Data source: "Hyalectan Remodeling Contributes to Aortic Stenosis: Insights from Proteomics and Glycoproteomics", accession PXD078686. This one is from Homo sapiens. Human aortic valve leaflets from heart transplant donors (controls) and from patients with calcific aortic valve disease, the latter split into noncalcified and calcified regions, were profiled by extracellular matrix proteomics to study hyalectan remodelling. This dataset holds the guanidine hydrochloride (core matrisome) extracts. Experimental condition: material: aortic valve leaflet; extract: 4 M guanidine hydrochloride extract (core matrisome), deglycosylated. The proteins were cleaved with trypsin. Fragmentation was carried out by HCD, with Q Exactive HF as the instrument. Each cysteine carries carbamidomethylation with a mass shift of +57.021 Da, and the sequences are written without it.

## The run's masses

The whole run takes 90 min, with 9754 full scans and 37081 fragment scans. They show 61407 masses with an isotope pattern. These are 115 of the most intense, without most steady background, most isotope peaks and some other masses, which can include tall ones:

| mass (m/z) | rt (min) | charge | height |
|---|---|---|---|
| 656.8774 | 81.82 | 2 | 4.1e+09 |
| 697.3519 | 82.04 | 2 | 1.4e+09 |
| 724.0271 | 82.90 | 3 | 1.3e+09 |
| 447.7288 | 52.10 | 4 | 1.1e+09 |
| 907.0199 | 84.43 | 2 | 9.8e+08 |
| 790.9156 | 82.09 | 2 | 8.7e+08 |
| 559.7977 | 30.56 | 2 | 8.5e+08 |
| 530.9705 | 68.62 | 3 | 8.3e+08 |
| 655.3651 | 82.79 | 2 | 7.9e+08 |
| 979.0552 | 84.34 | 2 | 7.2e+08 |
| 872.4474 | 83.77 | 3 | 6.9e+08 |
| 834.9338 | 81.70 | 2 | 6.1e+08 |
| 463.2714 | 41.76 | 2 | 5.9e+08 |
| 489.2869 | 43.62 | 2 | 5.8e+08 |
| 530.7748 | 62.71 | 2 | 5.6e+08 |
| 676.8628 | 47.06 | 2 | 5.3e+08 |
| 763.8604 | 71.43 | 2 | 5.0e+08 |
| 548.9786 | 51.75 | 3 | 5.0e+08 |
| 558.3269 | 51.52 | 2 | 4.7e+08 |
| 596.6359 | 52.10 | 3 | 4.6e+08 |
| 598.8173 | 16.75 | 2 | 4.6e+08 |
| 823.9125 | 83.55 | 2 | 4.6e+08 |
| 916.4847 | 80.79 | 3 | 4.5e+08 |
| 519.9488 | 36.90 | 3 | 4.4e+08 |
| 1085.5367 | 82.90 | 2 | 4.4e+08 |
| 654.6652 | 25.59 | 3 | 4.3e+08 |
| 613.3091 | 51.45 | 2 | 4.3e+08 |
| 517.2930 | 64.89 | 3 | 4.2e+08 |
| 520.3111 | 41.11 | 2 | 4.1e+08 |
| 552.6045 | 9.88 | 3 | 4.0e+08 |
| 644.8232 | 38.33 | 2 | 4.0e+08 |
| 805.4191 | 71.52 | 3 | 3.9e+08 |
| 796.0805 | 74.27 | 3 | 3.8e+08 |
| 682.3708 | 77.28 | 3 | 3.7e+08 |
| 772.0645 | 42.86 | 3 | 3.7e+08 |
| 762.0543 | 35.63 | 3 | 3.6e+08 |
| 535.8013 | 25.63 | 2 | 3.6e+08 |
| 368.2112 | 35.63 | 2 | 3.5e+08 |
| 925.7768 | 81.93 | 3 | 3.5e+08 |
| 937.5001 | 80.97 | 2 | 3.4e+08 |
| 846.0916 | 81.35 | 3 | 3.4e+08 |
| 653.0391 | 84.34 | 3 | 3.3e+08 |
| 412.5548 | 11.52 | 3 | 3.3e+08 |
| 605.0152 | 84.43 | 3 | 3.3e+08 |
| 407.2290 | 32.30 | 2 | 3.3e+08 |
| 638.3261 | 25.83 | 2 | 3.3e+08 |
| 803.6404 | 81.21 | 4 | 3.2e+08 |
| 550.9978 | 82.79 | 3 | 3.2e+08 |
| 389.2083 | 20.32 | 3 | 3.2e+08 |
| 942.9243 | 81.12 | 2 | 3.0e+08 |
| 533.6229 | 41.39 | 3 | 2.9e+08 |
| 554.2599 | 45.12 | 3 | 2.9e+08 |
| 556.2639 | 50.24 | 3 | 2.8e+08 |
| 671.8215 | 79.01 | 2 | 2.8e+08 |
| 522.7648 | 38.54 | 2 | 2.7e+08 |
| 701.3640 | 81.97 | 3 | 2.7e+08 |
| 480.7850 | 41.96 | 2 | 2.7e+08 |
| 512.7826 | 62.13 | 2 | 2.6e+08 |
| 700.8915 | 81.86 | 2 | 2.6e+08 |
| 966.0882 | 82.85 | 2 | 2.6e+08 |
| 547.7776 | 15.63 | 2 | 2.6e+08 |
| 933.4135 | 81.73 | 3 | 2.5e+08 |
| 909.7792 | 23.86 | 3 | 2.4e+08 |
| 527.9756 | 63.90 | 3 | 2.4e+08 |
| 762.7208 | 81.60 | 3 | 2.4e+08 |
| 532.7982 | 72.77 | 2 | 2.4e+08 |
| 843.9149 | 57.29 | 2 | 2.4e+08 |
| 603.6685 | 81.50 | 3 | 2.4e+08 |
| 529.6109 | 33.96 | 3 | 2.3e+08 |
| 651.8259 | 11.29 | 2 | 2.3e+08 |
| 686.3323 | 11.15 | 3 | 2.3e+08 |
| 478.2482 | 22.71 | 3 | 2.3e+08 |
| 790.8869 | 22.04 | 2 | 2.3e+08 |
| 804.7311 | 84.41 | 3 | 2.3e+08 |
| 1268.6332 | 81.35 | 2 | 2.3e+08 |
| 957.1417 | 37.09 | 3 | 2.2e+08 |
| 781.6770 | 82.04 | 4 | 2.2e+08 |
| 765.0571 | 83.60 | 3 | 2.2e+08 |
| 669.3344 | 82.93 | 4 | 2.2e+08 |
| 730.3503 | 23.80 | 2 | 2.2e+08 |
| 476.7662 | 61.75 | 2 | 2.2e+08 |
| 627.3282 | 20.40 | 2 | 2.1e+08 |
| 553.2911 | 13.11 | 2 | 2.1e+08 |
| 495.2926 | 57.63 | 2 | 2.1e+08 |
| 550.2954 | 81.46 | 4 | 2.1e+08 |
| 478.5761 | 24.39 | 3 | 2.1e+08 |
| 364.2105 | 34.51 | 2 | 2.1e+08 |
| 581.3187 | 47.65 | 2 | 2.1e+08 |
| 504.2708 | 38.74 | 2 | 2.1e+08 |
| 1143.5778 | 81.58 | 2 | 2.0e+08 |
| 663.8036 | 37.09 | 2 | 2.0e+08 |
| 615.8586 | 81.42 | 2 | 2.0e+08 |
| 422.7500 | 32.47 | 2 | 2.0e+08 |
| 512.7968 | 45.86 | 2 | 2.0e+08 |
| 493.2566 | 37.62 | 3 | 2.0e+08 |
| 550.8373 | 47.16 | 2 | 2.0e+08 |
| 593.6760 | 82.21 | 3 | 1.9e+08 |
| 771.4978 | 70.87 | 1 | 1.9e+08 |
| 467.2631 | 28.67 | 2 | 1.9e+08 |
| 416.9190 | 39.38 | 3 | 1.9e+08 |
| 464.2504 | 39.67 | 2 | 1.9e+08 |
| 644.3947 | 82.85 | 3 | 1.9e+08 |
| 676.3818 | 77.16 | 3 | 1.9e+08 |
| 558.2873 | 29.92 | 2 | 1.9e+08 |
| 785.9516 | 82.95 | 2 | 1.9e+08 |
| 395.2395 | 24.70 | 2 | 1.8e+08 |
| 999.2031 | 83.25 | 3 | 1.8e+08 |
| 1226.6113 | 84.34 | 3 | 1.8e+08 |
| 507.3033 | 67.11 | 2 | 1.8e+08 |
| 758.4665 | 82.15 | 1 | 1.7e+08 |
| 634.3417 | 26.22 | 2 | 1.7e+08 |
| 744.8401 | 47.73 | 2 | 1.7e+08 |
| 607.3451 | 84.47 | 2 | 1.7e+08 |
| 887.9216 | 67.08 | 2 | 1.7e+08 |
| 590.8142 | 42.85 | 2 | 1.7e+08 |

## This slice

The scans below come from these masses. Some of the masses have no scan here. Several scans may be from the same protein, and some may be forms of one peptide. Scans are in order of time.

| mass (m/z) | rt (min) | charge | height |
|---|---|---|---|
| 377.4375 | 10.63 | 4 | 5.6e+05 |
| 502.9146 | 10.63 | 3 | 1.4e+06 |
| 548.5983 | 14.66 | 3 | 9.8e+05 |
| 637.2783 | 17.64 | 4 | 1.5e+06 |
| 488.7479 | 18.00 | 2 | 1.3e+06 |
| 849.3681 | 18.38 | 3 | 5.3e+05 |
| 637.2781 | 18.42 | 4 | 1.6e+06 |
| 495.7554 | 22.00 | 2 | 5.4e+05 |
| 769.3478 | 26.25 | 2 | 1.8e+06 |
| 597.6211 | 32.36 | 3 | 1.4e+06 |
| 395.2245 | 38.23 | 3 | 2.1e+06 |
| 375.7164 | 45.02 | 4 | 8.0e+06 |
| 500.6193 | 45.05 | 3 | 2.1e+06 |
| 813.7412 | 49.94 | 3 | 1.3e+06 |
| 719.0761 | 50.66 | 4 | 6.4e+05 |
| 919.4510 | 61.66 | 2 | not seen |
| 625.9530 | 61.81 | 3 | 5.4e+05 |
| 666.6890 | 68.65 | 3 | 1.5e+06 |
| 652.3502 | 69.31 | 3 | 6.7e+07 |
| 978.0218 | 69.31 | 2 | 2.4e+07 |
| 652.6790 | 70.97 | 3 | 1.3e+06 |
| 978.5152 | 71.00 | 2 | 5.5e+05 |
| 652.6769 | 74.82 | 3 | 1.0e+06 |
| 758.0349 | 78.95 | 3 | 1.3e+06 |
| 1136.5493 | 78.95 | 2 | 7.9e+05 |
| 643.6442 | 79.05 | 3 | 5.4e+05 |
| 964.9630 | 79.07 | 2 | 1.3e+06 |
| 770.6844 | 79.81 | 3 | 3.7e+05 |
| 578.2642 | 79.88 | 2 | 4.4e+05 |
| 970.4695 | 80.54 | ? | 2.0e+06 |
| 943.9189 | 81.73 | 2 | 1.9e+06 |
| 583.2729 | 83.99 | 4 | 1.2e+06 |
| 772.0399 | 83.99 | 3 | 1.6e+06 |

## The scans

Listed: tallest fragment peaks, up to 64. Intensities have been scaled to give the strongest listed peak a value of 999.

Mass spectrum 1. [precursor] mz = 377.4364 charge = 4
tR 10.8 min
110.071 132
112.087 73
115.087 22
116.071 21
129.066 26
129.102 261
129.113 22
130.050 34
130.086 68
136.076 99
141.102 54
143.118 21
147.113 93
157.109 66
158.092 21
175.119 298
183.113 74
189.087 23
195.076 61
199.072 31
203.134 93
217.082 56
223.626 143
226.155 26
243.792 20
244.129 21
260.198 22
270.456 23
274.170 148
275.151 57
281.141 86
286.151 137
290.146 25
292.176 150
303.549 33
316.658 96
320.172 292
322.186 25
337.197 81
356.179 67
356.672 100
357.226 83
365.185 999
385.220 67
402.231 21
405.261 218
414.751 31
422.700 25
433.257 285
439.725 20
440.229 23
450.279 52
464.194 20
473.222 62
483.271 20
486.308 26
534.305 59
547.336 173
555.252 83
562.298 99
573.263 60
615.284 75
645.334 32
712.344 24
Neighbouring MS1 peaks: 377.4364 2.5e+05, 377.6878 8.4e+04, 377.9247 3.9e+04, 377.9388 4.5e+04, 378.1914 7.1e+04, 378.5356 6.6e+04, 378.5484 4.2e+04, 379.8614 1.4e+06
Identified fragments: 175.12 = y1; 290.15 = y2; 223.63 = y3^2+; 281.14 = y4^2+; 316.66 = y5^2+; 365.19 = y6^2+; 243.79 = y6^3+; 422.70 = y7^2+; 473.22 = y8^2+; 320.17 = b2; 433.26 = b3; 562.30 = b4; 157.11 = y1-H2O; 158.09 = y1-NH3; 615.28 = y5-NH3; 712.34 = y6-NH3; 356.18 = y6-H2O^2+; 356.67 = y6-NH3^2+; 645.33 = b5-H2O; 129.11 = a1; 292.18 = a2; 405.26 = a3; 534.31 = a4; 189.09 = int(TD-CO); 199.07 = int(TD-H2O); 217.08 = int(TD); 440.23 = int(PAN[Deamidated]R); 555.25 = int(PAN[Deamidated]RD); 112.09 = imm R-NH3; 136.08 = imm Y
Candidate sequences:
1. RYIETDPAN[Deamidated]RDR - almost certain
Protein: Gelsolin (GSN, P06396)

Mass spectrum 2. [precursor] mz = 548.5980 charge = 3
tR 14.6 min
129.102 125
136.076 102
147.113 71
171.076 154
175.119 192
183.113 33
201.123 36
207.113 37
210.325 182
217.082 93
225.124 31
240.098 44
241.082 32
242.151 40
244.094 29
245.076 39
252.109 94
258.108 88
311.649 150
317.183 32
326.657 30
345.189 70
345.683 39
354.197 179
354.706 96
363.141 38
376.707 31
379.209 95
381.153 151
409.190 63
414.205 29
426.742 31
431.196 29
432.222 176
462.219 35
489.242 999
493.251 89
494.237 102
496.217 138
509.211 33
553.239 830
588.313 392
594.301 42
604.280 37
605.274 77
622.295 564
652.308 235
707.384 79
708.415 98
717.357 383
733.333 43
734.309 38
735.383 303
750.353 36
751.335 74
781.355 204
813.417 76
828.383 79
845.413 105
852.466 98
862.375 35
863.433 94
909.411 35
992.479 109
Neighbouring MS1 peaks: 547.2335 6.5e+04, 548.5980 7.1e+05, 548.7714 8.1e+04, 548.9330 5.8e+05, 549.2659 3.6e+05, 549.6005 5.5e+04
Identified fragments: 175.12 = y1; 409.19 = y3; 496.22 = y4; 553.24 = y5; 652.31 = y6; 326.66 = y6^2+; 781.36 = y7; 909.41 = y8; 242.15 = b2; 379.21 = b3; 493.25 = b4; 622.30 = b5; 311.65 = b5^2+; 735.38 = b6; 863.43 = b7; 432.22 = b7^2+; 992.48 = b8; 345.19 = y3-CH4SO; 240.10 = y4-NH3^2+; 489.24 = y5-CH4SO; 588.31 = y6-CH4SO; 717.36 = y7-CH4SO; 845.41 = y8-CH4SO; 225.12 = b2-NH3; 604.28 = b5-H2O; 605.27 = b5-NH3; 594.30 = a5; 707.38 = a6; 244.09 = int(NE); 252.11 = int(HN); 258.11 = int(QE); 363.14 = int(HNE-H2O); 381.15 = int(HNE); 494.24 = int(HNEI); 509.21 = int(QHNE)
Candidate sequences:
1. LQHNEIQEVGSSM[Oxidation]R - almost certain
Protein: Fibromodulin (FMOD, Q06828)

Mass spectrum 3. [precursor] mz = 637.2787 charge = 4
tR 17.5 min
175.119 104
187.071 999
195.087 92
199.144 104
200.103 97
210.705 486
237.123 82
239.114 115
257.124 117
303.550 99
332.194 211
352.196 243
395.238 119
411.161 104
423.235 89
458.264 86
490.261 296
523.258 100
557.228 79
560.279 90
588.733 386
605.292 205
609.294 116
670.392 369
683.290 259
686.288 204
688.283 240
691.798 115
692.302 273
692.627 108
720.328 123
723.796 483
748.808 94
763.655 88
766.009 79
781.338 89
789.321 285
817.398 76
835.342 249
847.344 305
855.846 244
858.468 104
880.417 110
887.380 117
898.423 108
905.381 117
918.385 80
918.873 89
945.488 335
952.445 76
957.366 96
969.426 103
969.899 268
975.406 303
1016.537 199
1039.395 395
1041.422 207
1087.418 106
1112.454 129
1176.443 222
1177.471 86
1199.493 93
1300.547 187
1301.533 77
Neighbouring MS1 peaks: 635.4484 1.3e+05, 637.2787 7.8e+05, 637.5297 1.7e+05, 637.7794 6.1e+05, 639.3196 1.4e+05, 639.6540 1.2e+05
Identified fragments: 332.19 = y3; 490.26 = y5; 605.29 = y6; 720.33 = y7; 835.34 = y8; 1039.40 = y10; 1176.44 = y11; 588.73 = y11^2+; 688.28 = y13^2+; 723.80 = y14^2+; 789.32 = y15^2+; 918.87 = y18^2+; 692.30 = y20^3+; 763.66 = y22^3+; 187.07 = b2; 609.29 = b6; 898.42 = b9; 686.29 = b20^3+; 237.12 = y5-NH3^2+; 918.39 = y9-CH4SO; 975.41 = y10-CH4SO; 1112.45 = y11-CH4SO; 691.80 = y14-CH4SO^2+; 880.42 = b9-H2O; 905.38 = b18-NH3^2+; 195.09 = int(HG); 200.10 = int(AQ); 239.11 = int(HT); 352.20 = int(TLH); 423.24 = int(ATLH)
Candidate sequences:
1. DAATLHTSTAMAAQHGM[Oxidation]DDDGTGQK - almost certain
Protein: Gelsolin (GSN, P06396)

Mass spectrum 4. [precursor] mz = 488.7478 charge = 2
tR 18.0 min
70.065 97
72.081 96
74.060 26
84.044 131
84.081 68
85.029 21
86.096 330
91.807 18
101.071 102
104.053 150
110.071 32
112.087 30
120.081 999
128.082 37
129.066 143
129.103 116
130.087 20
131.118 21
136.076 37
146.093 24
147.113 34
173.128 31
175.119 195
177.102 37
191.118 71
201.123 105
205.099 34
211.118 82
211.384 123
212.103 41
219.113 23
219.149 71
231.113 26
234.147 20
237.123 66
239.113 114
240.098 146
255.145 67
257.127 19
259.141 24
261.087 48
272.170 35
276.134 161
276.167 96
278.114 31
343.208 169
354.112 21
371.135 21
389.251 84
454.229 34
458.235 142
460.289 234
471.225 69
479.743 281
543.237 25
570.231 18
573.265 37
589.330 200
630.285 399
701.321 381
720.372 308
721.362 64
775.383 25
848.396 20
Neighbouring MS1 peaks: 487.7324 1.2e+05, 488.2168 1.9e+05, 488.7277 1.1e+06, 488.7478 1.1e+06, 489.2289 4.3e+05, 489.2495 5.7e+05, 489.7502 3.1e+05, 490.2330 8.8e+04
Identified fragments: 175.12 = y1; 276.17 = y2; 389.25 = y3; 460.29 = y4; 589.33 = y5; 720.37 = y6; 257.13 = b2; 259.14 = y2-NH3; 239.11 = b2-H2O; 240.10 = b2-NH3; 371.14 = b3-NH3; 570.23 = b5-H2O; 101.07 = a1; 479.74 = prec-H2O^2+; 74.06 = imm T; 84.04 = imm E-H2O; 86.10 = imm L/I; 104.05 = imm M; 112.09 = imm R-NH3
Candidate sequences:
1. QQMEALTR - almost certain
Protein: C-type lectin domain family 11 member A (CLEC11A, Q9Y240)

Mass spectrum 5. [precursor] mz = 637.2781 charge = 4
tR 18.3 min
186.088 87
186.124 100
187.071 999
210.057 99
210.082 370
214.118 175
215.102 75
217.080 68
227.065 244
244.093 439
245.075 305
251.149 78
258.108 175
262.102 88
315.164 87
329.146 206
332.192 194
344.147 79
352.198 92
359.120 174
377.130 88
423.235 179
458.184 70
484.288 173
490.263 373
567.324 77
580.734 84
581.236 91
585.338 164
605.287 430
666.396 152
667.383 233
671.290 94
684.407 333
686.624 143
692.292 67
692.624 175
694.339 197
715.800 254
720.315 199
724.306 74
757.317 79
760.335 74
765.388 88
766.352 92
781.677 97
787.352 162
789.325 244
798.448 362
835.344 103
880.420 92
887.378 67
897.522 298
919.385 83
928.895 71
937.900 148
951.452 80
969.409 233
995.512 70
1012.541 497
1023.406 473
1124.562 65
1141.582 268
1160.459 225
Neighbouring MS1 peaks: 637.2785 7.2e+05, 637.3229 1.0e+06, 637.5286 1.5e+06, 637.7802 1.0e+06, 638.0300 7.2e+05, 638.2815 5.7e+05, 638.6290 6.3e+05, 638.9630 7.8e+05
The same precursor as scan 3. A modification may sit on another residue here, which would move the fragments between the two sites. Recurring here: that scan's b2, y3, y5, y6, y7, y8, y15^2+ and y20^3+.
Identified fragments: 332.19 = y3; 490.26 = y5; 605.29 = y6; 720.32 = y7; 835.34 = y8; 1023.41 = y10; 1160.46 = y11; 580.73 = y11^2+; 715.80 = y14^2+; 789.33 = y15^2+; 969.41 = y19^2+; 692.29 = y20^3+; 787.35 = y23^3+; 187.07 = b2; 258.11 = b3; 315.16 = y3-NH3; 671.29 = y13-H2O^2+; 757.32 = y15-CH4SO^2+; 880.42 = b9-H2O; 951.45 = b10-H2O; 352.20 = int(TLH); 423.24 = int(ATLH); 581.24 = y11^2+ 13C
Candidate sequences:
1. DAATLHTSTAM[Oxidation]AAQHGMDDDGTGQK - almost certain
Protein: Gelsolin (GSN, P06396)

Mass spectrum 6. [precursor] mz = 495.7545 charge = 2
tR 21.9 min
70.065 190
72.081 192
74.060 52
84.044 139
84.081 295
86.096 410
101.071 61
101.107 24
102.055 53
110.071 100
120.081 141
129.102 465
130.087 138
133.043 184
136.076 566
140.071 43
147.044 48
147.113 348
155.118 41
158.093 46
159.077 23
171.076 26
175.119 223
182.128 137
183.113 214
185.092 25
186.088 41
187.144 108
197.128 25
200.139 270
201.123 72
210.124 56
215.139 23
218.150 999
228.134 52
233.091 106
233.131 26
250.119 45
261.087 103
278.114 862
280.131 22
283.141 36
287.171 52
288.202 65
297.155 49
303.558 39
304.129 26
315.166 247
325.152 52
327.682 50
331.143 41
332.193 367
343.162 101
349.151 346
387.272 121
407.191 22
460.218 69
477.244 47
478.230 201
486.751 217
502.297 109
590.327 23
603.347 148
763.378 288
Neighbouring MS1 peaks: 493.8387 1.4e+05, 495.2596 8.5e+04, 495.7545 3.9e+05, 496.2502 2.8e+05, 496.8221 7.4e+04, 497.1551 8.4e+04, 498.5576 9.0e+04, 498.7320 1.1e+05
Identified fragments: 175.12 = y1; 288.20 = y2; 387.27 = y3; 502.30 = y4; 603.35 = y5; 763.38 = y6; 228.13 = b2; 158.09 = y1-NH3; 210.12 = b2-H2O; 101.07 = a1; 200.14 = a2; 486.75 = prec-H2O^2+; 72.08 = imm V; 74.06 = imm T; 84.04 = imm Q-NH3; 86.10 = imm L/I; 133.04 = imm C(cam)
Candidate sequences:
1. QVCTDVIR - almost certain
Protein: Collagen alpha-1(XXI) chain (COL21A1, Q96P44)

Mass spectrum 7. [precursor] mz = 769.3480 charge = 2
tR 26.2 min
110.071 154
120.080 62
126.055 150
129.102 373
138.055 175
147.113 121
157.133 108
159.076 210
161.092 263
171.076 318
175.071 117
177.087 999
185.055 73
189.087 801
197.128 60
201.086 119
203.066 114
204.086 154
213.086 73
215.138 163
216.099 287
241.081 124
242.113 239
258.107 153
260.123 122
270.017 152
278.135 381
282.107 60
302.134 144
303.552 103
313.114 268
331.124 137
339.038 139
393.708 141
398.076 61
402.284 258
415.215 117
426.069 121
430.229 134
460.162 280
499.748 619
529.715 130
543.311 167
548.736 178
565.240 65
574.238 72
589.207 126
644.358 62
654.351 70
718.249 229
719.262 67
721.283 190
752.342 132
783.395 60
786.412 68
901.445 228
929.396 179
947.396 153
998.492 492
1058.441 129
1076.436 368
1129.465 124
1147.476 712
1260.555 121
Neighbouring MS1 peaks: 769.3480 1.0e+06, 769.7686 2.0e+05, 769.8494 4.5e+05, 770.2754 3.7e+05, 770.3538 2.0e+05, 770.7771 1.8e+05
Identified fragments: 177.09 = y2; 278.14 = y3; 203.07 = b2; 331.12 = b3; 460.16 = b4; 589.21 = b5; 718.25 = b6; 947.40 = b8; 1076.44 = b9; 1147.48 = b10; 574.24 = b10^2+; 1260.56 = b11; 159.08 = y2-H2O; 260.12 = y3-H2O; 185.06 = b2-H2O; 313.11 = b3-H2O; 929.40 = b8-H2O; 1058.44 = b9-H2O; 529.72 = b9-H2O^2+; 1129.47 = b10-H2O; 565.24 = b10-H2O^2+; 175.07 = a2; 302.13 = int(TEA); 415.22 = int(TEAL); 430.23 = int(KTEA)
Candidate sequences:
1. DSQEEEKTEALTSA - almost certain
Protein: Gelsolin (GSN, P06396)

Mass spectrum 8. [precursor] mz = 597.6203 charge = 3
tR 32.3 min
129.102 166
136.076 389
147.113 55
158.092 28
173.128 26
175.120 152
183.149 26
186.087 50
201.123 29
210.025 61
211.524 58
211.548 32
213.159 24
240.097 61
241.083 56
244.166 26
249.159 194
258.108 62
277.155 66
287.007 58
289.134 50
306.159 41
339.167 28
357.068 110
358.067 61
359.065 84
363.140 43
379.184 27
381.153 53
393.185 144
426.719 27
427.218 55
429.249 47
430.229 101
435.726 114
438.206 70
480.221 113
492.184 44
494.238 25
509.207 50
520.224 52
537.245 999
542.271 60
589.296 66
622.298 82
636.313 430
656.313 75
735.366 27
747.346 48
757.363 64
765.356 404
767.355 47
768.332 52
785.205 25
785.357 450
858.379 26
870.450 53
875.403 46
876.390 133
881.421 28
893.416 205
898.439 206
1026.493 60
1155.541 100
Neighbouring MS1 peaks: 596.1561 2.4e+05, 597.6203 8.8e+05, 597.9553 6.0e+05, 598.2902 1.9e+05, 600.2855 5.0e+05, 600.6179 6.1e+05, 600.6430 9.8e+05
Identified fragments: 175.12 = y1; 306.16 = y2; 480.22 = y4; 537.25 = y5; 636.31 = y6; 765.36 = y7; 893.42 = y8; 277.16 = b2; 542.27 = b4; 656.31 = b5; 785.36 = b6; 898.44 = b7; 1026.49 = b8; 1155.54 = b9; 158.09 = y1-NH3; 289.13 = y2-NH3; 747.35 = y7-H2O; 875.40 = y8-H2O; 876.39 = y8-NH3; 438.21 = y8-H2O^2+; 768.33 = b6-NH3; 881.42 = b7-NH3; 249.16 = a2; 757.36 = a6; 870.45 = a7; 240.10 = int(QE-H2O); 258.11 = int(QE); 363.14 = int(HNE-H2O); 381.15 = int(HNE); 494.24 = int(HNEI); 509.21 = int(QHNE); 136.08 = imm Y
Candidate sequences:
1. YLQHNEIQEVGSSMR - almost certain
Protein: Fibromodulin (FMOD, Q06828)

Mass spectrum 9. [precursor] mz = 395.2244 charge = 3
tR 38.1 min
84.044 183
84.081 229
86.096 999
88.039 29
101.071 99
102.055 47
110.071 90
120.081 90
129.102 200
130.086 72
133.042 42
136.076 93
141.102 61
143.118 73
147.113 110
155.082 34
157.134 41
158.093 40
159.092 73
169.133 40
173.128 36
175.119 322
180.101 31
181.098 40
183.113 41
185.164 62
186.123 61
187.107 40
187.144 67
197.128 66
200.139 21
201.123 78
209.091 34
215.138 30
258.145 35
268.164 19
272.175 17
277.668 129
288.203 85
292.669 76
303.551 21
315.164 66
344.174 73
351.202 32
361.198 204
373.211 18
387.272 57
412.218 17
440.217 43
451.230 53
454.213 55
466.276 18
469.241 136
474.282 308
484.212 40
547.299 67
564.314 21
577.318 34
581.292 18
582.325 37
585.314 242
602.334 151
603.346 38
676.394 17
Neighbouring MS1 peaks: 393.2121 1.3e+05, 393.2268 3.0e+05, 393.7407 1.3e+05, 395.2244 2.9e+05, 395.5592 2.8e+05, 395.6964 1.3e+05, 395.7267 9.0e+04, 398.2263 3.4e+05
Identified fragments: 175.12 = y1; 361.20 = y2; 474.28 = y3; 186.12 = b2; 315.16 = b3; 412.22 = b4; 469.24 = b5; 582.33 = b6; 158.09 = y1-NH3; 344.17 = y2-NH3; 585.31 = y4-NH3; 451.23 = b5-H2O; 564.31 = b6-H2O; 155.08 = int(PG); 258.15 = int(KE); 268.16 = int(PGL); 84.04 = imm E-H2O; 84.08 = imm K-NH3; 86.10 = imm L/I; 101.07 = imm Q; 102.06 = imm E; 159.09 = imm W
Candidate sequences:
1. GKEPGLQIWR - almost certain
Protein: Gelsolin (GSN, P06396)

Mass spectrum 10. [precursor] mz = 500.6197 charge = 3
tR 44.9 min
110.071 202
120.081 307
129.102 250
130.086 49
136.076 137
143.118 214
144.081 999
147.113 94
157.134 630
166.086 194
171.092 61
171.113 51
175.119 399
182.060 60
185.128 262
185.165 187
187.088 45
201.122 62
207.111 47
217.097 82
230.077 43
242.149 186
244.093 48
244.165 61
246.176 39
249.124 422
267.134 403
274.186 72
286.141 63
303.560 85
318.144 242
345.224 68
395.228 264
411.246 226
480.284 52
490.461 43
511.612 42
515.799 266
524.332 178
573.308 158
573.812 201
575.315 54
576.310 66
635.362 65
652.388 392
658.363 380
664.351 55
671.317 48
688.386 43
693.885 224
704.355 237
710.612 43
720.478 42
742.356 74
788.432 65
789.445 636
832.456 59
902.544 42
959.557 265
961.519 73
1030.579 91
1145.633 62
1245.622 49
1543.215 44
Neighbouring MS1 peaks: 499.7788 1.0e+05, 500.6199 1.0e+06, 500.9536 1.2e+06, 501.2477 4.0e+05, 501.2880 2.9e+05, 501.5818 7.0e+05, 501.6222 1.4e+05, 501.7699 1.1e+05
Identified fragments: 175.12 = y1; 274.19 = y2; 411.25 = y3; 524.33 = y4; 652.39 = y5; 789.45 = y6; 395.23 = y6^2+; 902.54 = y7; 959.56 = y8; 480.28 = y8^2+; 1030.58 = y9; 515.80 = y9^2+; 1145.63 = y10; 573.31 = y10^2+; 658.36 = y12^2+; 693.89 = y13^2+; 185.13 = b2; 242.15 = b3; 635.36 = y5-NH3; 157.13 = a2; 143.12 = int(GL-CO); 171.11 = int(GL); 244.09 = int(DAG); 286.14 = int(GLD); 110.07 = imm H; 573.81 = y10^2+ 13C
Candidate sequences:
1. LAGLDAGLHQLHVR - almost certain
Protein: C-type lectin domain family 11 member A (CLEC11A, Q9Y240)

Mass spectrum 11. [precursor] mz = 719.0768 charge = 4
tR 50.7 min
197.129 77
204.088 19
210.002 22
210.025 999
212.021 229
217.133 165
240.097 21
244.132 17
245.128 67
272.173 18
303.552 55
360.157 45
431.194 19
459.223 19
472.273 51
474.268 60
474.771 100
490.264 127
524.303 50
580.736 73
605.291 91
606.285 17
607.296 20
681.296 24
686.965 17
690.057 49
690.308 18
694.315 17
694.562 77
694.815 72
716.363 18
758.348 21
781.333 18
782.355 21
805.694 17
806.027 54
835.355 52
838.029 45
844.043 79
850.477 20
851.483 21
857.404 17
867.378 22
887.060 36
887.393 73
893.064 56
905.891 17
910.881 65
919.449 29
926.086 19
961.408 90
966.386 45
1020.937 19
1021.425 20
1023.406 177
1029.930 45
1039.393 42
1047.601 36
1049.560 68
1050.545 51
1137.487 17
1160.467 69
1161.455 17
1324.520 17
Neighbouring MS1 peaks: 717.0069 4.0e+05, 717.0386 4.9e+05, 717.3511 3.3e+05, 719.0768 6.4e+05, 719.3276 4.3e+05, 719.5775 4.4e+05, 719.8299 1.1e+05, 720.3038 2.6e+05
Compared with scan 3, the neutral mass is about 327.19 Da heavier. The peaks in common include that scan's y5, y6 and y8.
Identified fragments: 490.26 = y5; 605.29 = y6; 835.36 = y8; 966.39 = y9; 1023.41 = y10; 1160.47 = y11; 580.74 = y11^2+; 781.33 = y15^2+; 867.38 = y17^2+; 910.88 = y18^2+; 961.41 = y19^2+; 1029.93 = y20^2+; 686.97 = y20^3+; 758.35 = y22^3+; 805.69 = y24^3+; 844.04 = y25^3+; 893.06 = y26^3+; 694.32 = y27^4+; 197.13 = b2; 459.22 = b4; 857.40 = b17^2+; 1020.94 = y20-H2O^2+; 1021.43 = y20-NH3^2+; 244.13 = int(AAT); 360.16 = int(PFD); 431.19 = int(PFDA)
Candidate sequences:
1. VPFDAATLHTSTAMAAQHGMDDDGTGQK - almost certain
Protein: Gelsolin (GSN, P06396)

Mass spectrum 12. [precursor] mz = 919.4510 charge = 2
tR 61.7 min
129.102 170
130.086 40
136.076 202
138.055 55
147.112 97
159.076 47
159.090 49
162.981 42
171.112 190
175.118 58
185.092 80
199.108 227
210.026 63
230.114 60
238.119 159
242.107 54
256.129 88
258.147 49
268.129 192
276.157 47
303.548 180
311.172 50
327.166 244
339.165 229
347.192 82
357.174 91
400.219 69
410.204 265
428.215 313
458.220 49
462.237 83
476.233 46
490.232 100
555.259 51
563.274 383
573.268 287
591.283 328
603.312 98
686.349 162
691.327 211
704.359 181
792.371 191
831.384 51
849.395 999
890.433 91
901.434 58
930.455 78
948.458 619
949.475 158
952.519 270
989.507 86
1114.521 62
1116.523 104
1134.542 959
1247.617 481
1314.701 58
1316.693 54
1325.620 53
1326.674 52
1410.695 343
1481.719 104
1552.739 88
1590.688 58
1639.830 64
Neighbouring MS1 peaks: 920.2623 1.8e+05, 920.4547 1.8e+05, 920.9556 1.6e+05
Identified fragments: 147.11 = y1; 276.16 = y2; 347.19 = y3; 476.23 = y4; 563.27 = y5; 691.33 = y7; 792.37 = y8; 849.40 = y9; 948.46 = y10; 1134.54 = y11; 1247.62 = y12; 1410.70 = y13; 1481.72 = y14; 1552.74 = y15; 199.11 = b2; 357.17 = b4; 428.22 = b5; 591.28 = b6; 704.36 = b7; 890.43 = b8; 989.51 = b9; 129.10 = y1-H2O; 130.09 = y1-NH3; 458.22 = y4-H2O; 831.38 = y9-H2O; 930.46 = y10-H2O; 1116.52 = y11-H2O; 268.13 = b3-H2O; 339.17 = b4-H2O; 410.20 = b5-H2O; 573.27 = b6-H2O; 686.35 = b7-H2O; 171.11 = a2; 258.15 = a3; 400.22 = a5; 159.08 = int(SA); 185.09 = int(PS); 230.11 = int(SAA); 238.12 = int(PSA-H2O); 256.13 = int(PSA); 327.17 = int(PSAA); 490.23 = int(PSAAY); 603.31 = int(PSAAYL); 136.08 = imm Y; 159.09 = imm W
Candidate sequences:
1. TPSAAYLWVGTGASEAEK - almost certain
Protein: Gelsolin (GSN, P06396)

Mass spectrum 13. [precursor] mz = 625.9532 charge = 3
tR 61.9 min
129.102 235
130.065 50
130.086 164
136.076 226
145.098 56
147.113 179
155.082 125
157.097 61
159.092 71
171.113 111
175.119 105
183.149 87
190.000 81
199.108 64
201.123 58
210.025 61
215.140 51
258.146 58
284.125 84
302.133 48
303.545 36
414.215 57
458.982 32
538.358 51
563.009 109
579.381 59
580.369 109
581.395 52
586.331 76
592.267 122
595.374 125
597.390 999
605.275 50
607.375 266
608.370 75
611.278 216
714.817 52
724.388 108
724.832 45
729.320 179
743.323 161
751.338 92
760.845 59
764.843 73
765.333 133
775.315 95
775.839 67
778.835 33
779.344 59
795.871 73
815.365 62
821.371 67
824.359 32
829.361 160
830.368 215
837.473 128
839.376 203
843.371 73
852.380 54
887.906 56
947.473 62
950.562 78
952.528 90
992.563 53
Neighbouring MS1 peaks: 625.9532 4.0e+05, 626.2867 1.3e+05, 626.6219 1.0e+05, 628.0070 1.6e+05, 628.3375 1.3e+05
Identified fragments: 147.11 = y1; 724.83 = y13^2+; 795.87 = y15^2+; 839.38 = y16^2+; 887.91 = y17^2+; 199.11 = b2; 129.10 = y1-H2O; 130.09 = y1-NH3; 751.34 = y14-H2O^2+; 830.37 = y16-H2O^2+; 171.11 = a2; 258.15 = a3; 136.08 = imm Y; 159.09 = imm W
Candidate sequences:
1. TPSAAYLWVGTGASEAEK plus a calcium ion in place of two protons (+37.947 Da), site not determined - about even
Protein: Gelsolin (GSN, P06396), if the peptide is right

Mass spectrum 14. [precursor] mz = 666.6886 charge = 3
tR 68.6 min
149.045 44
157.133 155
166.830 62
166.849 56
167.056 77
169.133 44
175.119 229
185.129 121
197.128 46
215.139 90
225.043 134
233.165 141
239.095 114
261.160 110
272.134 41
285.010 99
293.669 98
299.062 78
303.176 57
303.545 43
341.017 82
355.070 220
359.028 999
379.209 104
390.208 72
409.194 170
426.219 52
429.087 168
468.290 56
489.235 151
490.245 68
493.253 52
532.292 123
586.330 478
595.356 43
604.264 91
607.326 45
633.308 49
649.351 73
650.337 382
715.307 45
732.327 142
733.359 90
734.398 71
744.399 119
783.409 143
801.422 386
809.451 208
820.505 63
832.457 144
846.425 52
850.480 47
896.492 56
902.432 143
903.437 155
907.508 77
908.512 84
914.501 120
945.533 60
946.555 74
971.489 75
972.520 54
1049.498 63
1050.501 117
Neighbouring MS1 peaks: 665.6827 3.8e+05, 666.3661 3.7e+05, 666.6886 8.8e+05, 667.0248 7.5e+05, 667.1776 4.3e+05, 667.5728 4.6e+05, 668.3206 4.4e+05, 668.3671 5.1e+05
Identified fragments: 175.12 = y1; 390.21 = y3; 586.33 = y5; 293.67 = y5^2+; 744.40 = y7; 801.42 = y8; 914.50 = y9; 185.13 = b2; 783.41 = y8-H2O; 896.49 = y9-H2O; 157.13 = a2
Candidate sequences:
1. AILTAQLDEELGGTPVQSR - highly likely
Protein: Gelsolin (GSN, P06396)

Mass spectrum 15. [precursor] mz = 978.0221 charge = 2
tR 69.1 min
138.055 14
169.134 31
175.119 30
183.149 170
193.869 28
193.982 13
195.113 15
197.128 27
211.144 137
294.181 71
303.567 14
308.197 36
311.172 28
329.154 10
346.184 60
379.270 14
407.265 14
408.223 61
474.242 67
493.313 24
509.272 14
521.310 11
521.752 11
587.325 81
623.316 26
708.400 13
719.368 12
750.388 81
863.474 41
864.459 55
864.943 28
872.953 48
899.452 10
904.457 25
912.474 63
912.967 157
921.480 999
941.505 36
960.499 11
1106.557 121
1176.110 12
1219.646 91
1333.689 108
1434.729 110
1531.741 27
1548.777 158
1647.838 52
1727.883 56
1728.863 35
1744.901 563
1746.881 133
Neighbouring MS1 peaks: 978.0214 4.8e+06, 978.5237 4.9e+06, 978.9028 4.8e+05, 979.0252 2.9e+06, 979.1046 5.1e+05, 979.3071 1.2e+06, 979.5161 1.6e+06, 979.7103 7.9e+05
Identified fragments: 175.12 = y1; 346.18 = y3; 474.24 = y4; 587.33 = y5; 750.39 = y6; 863.47 = y7; 1106.56 = y9; 1219.65 = y10; 1333.69 = y11; 1434.73 = y12; 1548.78 = y13; 1647.84 = y14; 1744.90 = y15; 872.95 = y15^2+; 921.48 = y16^2+; 211.14 = b2; 308.20 = b3; 407.27 = b4; 521.31 = b5; 329.15 = y3-NH3; 1531.74 = y13-NH3; 1727.88 = y15-NH3; 912.47 = y16-H2O^2+; 912.97 = y16-NH3^2+; 719.37 = b7-NH3; 183.15 = a2; 379.27 = a4; 493.31 = a5; 169.13 = int(PV-CO); 195.11 = int(PP); 197.13 = int(PV); 294.18 = int(PPV); 311.17 = int(PVN); 408.22 = int(PPVN); 509.27 = int(PPVNT); 623.32 = int(PPVNTN)
Candidate sequences:
1. IPPVNTNLENLYLQGNR - almost certain
Protein: Fibromodulin (FMOD, Q06828)

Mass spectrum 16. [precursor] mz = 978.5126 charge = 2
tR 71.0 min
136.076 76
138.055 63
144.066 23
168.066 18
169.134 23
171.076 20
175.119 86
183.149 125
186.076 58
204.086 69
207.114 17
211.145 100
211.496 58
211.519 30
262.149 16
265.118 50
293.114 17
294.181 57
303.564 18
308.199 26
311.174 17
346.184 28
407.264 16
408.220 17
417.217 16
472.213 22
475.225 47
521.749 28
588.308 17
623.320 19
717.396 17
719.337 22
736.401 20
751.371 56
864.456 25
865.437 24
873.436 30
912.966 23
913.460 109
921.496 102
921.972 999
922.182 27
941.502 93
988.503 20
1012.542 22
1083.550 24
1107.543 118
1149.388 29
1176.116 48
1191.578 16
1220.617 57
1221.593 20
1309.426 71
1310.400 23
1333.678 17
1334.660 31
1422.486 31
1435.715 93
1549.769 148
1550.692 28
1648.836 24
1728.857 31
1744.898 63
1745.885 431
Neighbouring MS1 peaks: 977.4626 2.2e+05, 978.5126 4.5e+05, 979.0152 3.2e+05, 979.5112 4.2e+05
Against scan 15, this peptide measures about 0.98 Da heavier. The peaks in common include scan 15's b2, b3, b4, y1 and y3. Shifted by that mass: scan 15's y4 to 475.23, y5 to 588.31, y6 to 751.37, y7 to 864.46, y9 to 1107.54.
Identified fragments: 175.12 = y1; 346.18 = y3; 475.23 = y4; 588.31 = y5; 751.37 = y6; 864.46 = y7; 1107.54 = y9; 1220.62 = y10; 1334.66 = y11; 1435.72 = y12; 1549.77 = y13; 1648.84 = y14; 1745.89 = y15; 873.44 = y15^2+; 921.97 = y16^2+; 211.15 = b2; 308.20 = b3; 407.26 = b4; 736.40 = b7; 1728.86 = y15-NH3; 912.97 = y16-H2O^2+; 913.46 = y16-NH3^2+; 183.15 = a2; 294.18 = int(PPV); 136.08 = imm Y
Candidate sequences:
1. IPPVNTNLENLYLQ[Deamidated]GNR - highly likely
2. IPPVNTNLENLYLQGN[Deamidated]R - less likely
Protein: Fibromodulin (FMOD, Q06828)

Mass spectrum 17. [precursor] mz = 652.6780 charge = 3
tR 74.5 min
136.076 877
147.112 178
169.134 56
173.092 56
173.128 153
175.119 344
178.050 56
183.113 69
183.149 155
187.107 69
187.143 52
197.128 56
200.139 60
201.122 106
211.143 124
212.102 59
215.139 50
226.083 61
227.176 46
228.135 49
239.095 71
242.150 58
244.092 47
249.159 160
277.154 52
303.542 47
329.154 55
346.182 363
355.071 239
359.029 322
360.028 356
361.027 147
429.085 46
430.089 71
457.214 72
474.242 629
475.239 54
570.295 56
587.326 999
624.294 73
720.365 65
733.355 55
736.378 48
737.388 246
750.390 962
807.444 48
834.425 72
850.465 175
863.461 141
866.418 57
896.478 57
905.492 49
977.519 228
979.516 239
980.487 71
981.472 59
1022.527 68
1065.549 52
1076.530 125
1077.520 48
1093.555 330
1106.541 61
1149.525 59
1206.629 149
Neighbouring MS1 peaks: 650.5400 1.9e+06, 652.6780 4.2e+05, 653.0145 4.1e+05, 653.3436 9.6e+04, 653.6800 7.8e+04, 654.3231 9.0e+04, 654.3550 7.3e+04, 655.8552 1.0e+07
Same neutral mass as scan 16, at another charge, but 4 min later. A modification may sit on another residue here, which would move the fragments between the two sites. Recurring here: that scan's b2, y1 and y3.
Identified fragments: 175.12 = y1; 346.18 = y3; 474.24 = y4; 587.33 = y5; 750.39 = y6; 863.46 = y7; 977.52 = y8; 1106.54 = y9; 211.14 = b2; 737.39 = b7; 850.47 = b8; 979.52 = b9; 1093.56 = b10; 1206.63 = b11; 329.15 = y3-NH3; 457.21 = y4-NH3; 570.30 = y5-NH3; 733.36 = y6-NH3; 720.37 = b7-NH3; 1076.53 = b10-NH3; 183.15 = a2; 169.13 = int(PV-CO); 197.13 = int(PV); 200.14 = int(NL-CO); 226.08 = int(EN-H2O); 228.14 = int(NL); 242.15 = int(LQ); 244.09 = int(EN); 249.16 = int(LY-CO); 277.15 = int(LY); 624.29 = int(PPVN[Deamidated]TN); 136.08 = imm Y
Candidate sequences:
1. IPPVN[Deamidated]TNLENLYLQGNR - about even
2. IPPVNTN[Deamidated]LENLYLQGNR - about even
Protein: Fibromodulin (FMOD, Q06828)

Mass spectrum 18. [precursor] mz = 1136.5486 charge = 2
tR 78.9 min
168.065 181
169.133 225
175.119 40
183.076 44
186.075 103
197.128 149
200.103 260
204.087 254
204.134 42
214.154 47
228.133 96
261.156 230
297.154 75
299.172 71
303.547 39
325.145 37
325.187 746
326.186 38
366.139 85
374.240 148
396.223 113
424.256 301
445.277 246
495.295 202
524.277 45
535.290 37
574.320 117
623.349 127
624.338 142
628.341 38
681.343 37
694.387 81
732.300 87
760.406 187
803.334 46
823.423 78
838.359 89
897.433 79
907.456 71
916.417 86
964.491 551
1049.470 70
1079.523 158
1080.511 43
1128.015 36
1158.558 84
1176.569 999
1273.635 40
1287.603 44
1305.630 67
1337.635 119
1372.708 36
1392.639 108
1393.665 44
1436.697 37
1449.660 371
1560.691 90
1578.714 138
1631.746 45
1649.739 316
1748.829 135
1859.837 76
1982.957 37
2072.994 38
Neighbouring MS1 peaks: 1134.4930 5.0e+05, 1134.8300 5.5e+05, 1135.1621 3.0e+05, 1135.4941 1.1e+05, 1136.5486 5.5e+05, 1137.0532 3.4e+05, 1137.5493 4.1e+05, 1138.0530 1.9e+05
Identified fragments: 204.13 = y2; 261.16 = y3; 374.24 = y4; 445.28 = y5; 574.32 = y6; 760.41 = y7; 907.46 = y8; 964.49 = y9; 1079.52 = y10; 1176.57 = y11; 1305.63 = y12; 1392.64 = y13; 1449.66 = y14; 1578.71 = y15; 1649.74 = y16; 1748.83 = y17; 2072.99 = y20; 200.10 = b2; 297.15 = b3; 396.22 = b4; 524.28 = b5; 623.35 = b6; 694.39 = b7; 823.42 = b8; 1158.56 = y11-H2O; 1287.60 = y12-H2O; 1560.69 = y15-H2O; 1631.75 = y16-H2O; 1859.84 = y18-NH3; 183.08 = b2-NH3; 1128.02 = prec-NH3^2+; 169.13 = int(PV-CO); 197.13 = int(PV); 228.13 = int(VQ); 299.17 = int(QVA); 325.19 = int(QPV); 424.26 = int(PVQV); 495.30 = int(PVQVA); 624.34 = int(PVQVAE); 732.30 = int(PDGFWE)
Candidate sequences:
1. AQPVQVAEGSEPDGFWEALGGK - almost certain
Protein: Gelsolin (GSN, P06396)

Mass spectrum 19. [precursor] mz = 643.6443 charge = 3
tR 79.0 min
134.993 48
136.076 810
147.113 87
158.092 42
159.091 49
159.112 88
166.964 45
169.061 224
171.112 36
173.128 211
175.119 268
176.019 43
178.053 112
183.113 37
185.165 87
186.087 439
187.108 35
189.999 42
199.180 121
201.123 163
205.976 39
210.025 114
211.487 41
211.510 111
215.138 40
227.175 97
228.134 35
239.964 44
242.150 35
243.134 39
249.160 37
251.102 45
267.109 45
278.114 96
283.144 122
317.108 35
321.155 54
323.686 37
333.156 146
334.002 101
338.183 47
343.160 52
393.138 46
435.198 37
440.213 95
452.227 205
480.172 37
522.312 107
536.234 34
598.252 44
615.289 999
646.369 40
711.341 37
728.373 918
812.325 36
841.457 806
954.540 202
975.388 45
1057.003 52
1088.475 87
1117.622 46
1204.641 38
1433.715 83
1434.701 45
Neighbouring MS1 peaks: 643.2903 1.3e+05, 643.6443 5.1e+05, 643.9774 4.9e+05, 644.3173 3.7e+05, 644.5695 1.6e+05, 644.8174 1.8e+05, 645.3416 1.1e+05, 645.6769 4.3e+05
Identified fragments: 175.12 = y1; 338.18 = y2; 452.23 = y3; 615.29 = y4; 728.37 = y5; 841.46 = y6; 954.54 = y7; 1204.64 = y9; 1433.72 = y12; 186.09 = b2; 333.16 = b3; 812.33 = b8; 975.39 = b9; 1088.48 = b10; 321.16 = y2-NH3; 435.20 = y3-NH3; 711.34 = y5-NH3; 169.06 = b2-NH3; 158.09 = a2; 199.18 = int(II-CO); 227.18 = int(II); 251.10 = int(SY); 278.11 = int(YN); 317.11 = int(GGDS); 393.14 = int(YGGD); 136.08 = imm Y
Candidate sequences:
1. GQFYGGDSYIILYNYR - almost certain
Protein: Gelsolin (GSN, P06396)

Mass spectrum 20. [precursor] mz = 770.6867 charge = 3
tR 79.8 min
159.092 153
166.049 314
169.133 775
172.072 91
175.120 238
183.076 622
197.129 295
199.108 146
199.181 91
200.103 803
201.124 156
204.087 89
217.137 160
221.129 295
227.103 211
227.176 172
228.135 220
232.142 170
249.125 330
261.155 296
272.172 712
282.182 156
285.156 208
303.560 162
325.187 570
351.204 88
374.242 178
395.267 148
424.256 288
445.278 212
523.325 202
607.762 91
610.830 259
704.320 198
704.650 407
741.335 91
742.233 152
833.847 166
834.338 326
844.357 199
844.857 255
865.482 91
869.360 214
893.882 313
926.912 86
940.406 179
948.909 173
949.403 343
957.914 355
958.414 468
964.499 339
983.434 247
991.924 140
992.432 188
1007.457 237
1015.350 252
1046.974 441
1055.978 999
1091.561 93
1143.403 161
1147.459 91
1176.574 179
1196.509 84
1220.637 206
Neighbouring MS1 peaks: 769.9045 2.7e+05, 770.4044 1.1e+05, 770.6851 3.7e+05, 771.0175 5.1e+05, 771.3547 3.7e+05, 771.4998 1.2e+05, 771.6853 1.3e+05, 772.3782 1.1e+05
Identified fragments: 261.16 = y3; 374.24 = y4; 445.28 = y5; 964.50 = y9; 1176.57 = y11; 844.36 = y16^2+; 893.88 = y17^2+; 957.91 = y18^2+; 1007.46 = y19^2+; 1055.98 = y20^2+; 704.32 = y20^3+; 200.10 = b2; 948.91 = y18-H2O^2+; 949.40 = y18-NH3^2+; 1046.97 = y20-H2O^2+; 183.08 = b2-NH3; 228.14 = int(LGG); 325.19 = int(QPV); 424.26 = int(PVQV); 159.09 = imm W; 704.65 = y20^3+ 13C; 844.86 = y16^2+ 13C; 958.41 = y18^2+ 13C
Candidate sequences:
1. AQPVQVAEGSEPDGFWEALGGK, carrying a potassium ion in place of a proton (+37.956 Da) at an undetermined site - about even
Protein: Gelsolin (GSN, P06396), if the peptide is right

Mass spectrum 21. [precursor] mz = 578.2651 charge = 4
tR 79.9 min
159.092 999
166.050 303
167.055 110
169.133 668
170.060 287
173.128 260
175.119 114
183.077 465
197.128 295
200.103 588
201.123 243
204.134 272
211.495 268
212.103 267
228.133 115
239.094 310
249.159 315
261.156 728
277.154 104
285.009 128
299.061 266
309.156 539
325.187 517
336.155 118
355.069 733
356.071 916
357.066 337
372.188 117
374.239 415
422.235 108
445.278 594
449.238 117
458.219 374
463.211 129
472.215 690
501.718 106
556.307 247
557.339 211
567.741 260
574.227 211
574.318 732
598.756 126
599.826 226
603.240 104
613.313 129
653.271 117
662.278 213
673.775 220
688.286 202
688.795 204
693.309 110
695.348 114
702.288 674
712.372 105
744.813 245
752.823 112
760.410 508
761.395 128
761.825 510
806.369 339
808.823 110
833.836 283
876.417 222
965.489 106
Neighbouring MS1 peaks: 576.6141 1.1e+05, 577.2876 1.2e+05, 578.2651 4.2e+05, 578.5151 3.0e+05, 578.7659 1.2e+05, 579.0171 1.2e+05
Identified fragments: 204.13 = y2; 261.16 = y3; 374.24 = y4; 445.28 = y5; 574.32 = y6; 808.82 = y15^2+; 200.10 = b2; 556.31 = y6-H2O; 372.19 = y7-NH3^2+; 598.76 = y11-H2O^2+; 183.08 = b2-NH3; 228.13 = int(LGG); 325.19 = int(QPV); 159.09 = imm W
Candidate sequences:
1. AQPVQVAEGSEPDGFWEALGGK + a calcium ion in place of two protons (+37.947 Da) (site open) - about even
Protein: Gelsolin (GSN, P06396), if the peptide is right

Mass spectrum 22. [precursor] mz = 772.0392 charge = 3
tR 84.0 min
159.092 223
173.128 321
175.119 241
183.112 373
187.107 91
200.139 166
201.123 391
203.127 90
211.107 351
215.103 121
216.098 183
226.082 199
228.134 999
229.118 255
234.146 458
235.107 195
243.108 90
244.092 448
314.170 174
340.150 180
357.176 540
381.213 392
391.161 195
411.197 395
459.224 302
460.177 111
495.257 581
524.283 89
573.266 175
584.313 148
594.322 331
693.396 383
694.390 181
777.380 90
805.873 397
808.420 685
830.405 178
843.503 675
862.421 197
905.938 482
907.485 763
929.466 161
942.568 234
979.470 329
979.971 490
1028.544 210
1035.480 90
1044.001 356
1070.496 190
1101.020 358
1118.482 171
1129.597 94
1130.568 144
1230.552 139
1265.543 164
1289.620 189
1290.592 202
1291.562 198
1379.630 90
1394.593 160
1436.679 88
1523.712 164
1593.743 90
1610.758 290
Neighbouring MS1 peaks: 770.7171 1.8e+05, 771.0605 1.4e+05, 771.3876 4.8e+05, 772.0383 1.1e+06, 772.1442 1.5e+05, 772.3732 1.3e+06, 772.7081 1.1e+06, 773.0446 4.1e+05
Identified fragments: 234.15 = y2; 381.21 = y3; 495.26 = y4; 594.32 = y5; 693.40 = y6; 830.41 = y7; 929.47 = y8; 1028.54 = y9; 1129.60 = y10; 1289.62 = y11; 1436.68 = y12; 1523.71 = y13; 1610.76 = y14; 805.87 = y14^2+; 862.42 = y15^2+; 905.94 = y16^2+; 979.47 = y17^2+; 1044.00 = y18^2+; 1101.02 = y19^2+; 228.13 = b2; 357.18 = b3; 1593.74 = y14-NH3; 1035.48 = y18-NH3^2+; 211.11 = b2-NH3; 340.15 = b3-NH3; 573.27 = b5-H2O; 200.14 = a2; 173.13 = int(SI-CO); 183.11 = int(SI-H2O); 201.12 = int(SI); 216.10 = int(NE-CO); 226.08 = int(NE-H2O); 235.11 = int(FS); 244.09 = int(NE); 391.16 = int(NEF); 979.97 = y17^2+ 13C
Candidate sequences:
1. INEFSISSFCTVVDVVNFSK and a sodium ion in place of a proton (+21.982 Da), position not fixed by the fragments - highly likely
Protein: Fibromodulin (FMOD, Q06828)

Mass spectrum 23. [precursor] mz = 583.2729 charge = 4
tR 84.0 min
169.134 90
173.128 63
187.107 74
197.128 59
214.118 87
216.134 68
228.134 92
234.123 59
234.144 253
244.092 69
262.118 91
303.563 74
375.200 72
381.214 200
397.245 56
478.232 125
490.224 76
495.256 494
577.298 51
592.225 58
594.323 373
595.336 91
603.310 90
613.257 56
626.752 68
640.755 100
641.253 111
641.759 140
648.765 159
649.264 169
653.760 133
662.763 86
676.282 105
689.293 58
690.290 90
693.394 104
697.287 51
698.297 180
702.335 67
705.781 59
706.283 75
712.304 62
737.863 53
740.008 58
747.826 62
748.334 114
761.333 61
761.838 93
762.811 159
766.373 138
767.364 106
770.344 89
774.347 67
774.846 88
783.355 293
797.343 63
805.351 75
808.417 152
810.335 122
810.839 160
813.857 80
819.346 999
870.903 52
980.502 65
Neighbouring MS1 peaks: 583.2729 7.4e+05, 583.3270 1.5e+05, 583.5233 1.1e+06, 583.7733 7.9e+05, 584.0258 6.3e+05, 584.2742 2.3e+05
Identified fragments: 234.14 = y2; 381.21 = y3; 495.26 = y4; 594.32 = y5; 693.39 = y6; 770.34 = y13^2+; 813.86 = y14^2+; 228.13 = b2; 216.13 = y2-H2O; 478.23 = y4-NH3; 577.30 = y5-NH3; 761.33 = y13-H2O^2+; 761.84 = y13-NH3^2+; 805.35 = y14-NH3^2+
Candidate sequences:
1. INEFSISSFCTVVDVVNFSK and a calcium ion in place of two protons (+37.947 Da), position not fixed by the fragments - about even
Protein: Fibromodulin (FMOD, Q06828), if the peptide is right

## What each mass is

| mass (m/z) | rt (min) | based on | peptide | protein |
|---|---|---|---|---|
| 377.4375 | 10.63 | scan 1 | RYIETDPAN[Deamidated]RDR | GSN |
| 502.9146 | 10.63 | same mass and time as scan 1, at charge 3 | RYIETDPAN[Deamidated]RDR | GSN |
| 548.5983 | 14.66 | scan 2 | LQHNEIQEVGSSM[Oxidation]R | FMOD |
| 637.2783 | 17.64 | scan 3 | DAATLHTSTAMAAQHGM[Oxidation]DDDGTGQK | GSN |
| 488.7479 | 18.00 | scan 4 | QQMEALTR | CLEC11A |
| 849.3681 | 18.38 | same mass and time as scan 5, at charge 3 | DAATLHTSTAM[Oxidation]AAQHGMDDDGTGQK | GSN |
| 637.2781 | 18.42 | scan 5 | DAATLHTSTAM[Oxidation]AAQHGMDDDGTGQK | GSN |
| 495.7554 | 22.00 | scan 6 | QVCTDVIR | COL21A1 |
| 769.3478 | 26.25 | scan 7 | DSQEEEKTEALTSA | GSN |
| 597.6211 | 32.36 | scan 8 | YLQHNEIQEVGSSMR | FMOD |
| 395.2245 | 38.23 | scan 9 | GKEPGLQIWR | GSN |
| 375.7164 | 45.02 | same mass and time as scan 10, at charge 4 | LAGLDAGLHQLHVR | CLEC11A |
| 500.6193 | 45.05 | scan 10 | LAGLDAGLHQLHVR | CLEC11A |
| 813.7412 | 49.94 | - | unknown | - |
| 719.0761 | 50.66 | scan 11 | VPFDAATLHTSTAMAAQHGMDDDGTGQK | GSN |
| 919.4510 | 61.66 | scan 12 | TPSAAYLWVGTGASEAEK | GSN |
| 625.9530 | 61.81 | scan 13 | TPSAAYLWVGTGASEAEK with a calcium ion in place of two protons (+37.947 Da); the site is not settled (only a guess) | GSN, if the peptide is right |
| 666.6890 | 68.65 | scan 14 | AILTAQLDEELGGTPVQSR | GSN |
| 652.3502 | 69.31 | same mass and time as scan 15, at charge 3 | IPPVNTNLENLYLQGNR | FMOD |
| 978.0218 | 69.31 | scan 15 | IPPVNTNLENLYLQGNR | FMOD |
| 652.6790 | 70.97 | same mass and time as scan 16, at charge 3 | IPPVNTNLENLYLQ[Deamidated]GNR (site uncertain) | FMOD |
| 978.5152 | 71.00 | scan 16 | IPPVNTNLENLYLQ[Deamidated]GNR (site uncertain) | FMOD |
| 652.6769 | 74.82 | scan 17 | IPPVN[Deamidated]TNLENLYLQGNR (site uncertain) | FMOD |
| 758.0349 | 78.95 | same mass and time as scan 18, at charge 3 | AQPVQVAEGSEPDGFWEALGGK | GSN |
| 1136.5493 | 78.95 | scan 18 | AQPVQVAEGSEPDGFWEALGGK | GSN |
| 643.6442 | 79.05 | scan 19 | GQFYGGDSYIILYNYR | GSN |
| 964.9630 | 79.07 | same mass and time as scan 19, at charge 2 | GQFYGGDSYIILYNYR | GSN |
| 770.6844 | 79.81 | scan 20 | AQPVQVAEGSEPDGFWEALGGK, carrying a potassium ion in place of a proton (+37.956 Da) at an undetermined site (only a guess) | GSN, if the peptide is right |
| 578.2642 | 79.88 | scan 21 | AQPVQVAEGSEPDGFWEALGGK, carrying a calcium ion in place of two protons (+37.947 Da) at an undetermined site (only a guess) | GSN, if the peptide is right |
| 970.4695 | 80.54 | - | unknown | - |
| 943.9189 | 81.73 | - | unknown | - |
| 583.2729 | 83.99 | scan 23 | INEFSISSFCTVVDVVNFSK + a calcium ion in place of two protons (+37.947 Da) (site open) (only a guess) | FMOD, if the peptide is right |
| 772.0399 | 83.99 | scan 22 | INEFSISSFCTVVDVVNFSK plus a sodium ion in place of a proton (+21.982 Da), site not determined | FMOD |

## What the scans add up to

- Scans 1, 3, 5, 7, 9, 11, 12, 14, 18 and 19: 9 peptides of Gelsolin (GSN, P06396). These scans cover residues 63-72, 420-447, 466-481, 507-525, 598-615, 627-648, 714-727 and 729-740 of its 782 residues. Scans 13, 20 and 21 may belong here too.
- Scans 2, 8, 15, 16, 17 and 22: 4 peptides of Fibromodulin (FMOD, Q06828). These scans cover residues 206-220 and 308-344 of its 376 residues. Scan 23 may belong here too.
- Scans 4 and 10: 2 peptides of C-type lectin domain family 11 member A (CLEC11A, Q9Y240). These scans cover residues 115-128 and 218-225 of its 323 residues.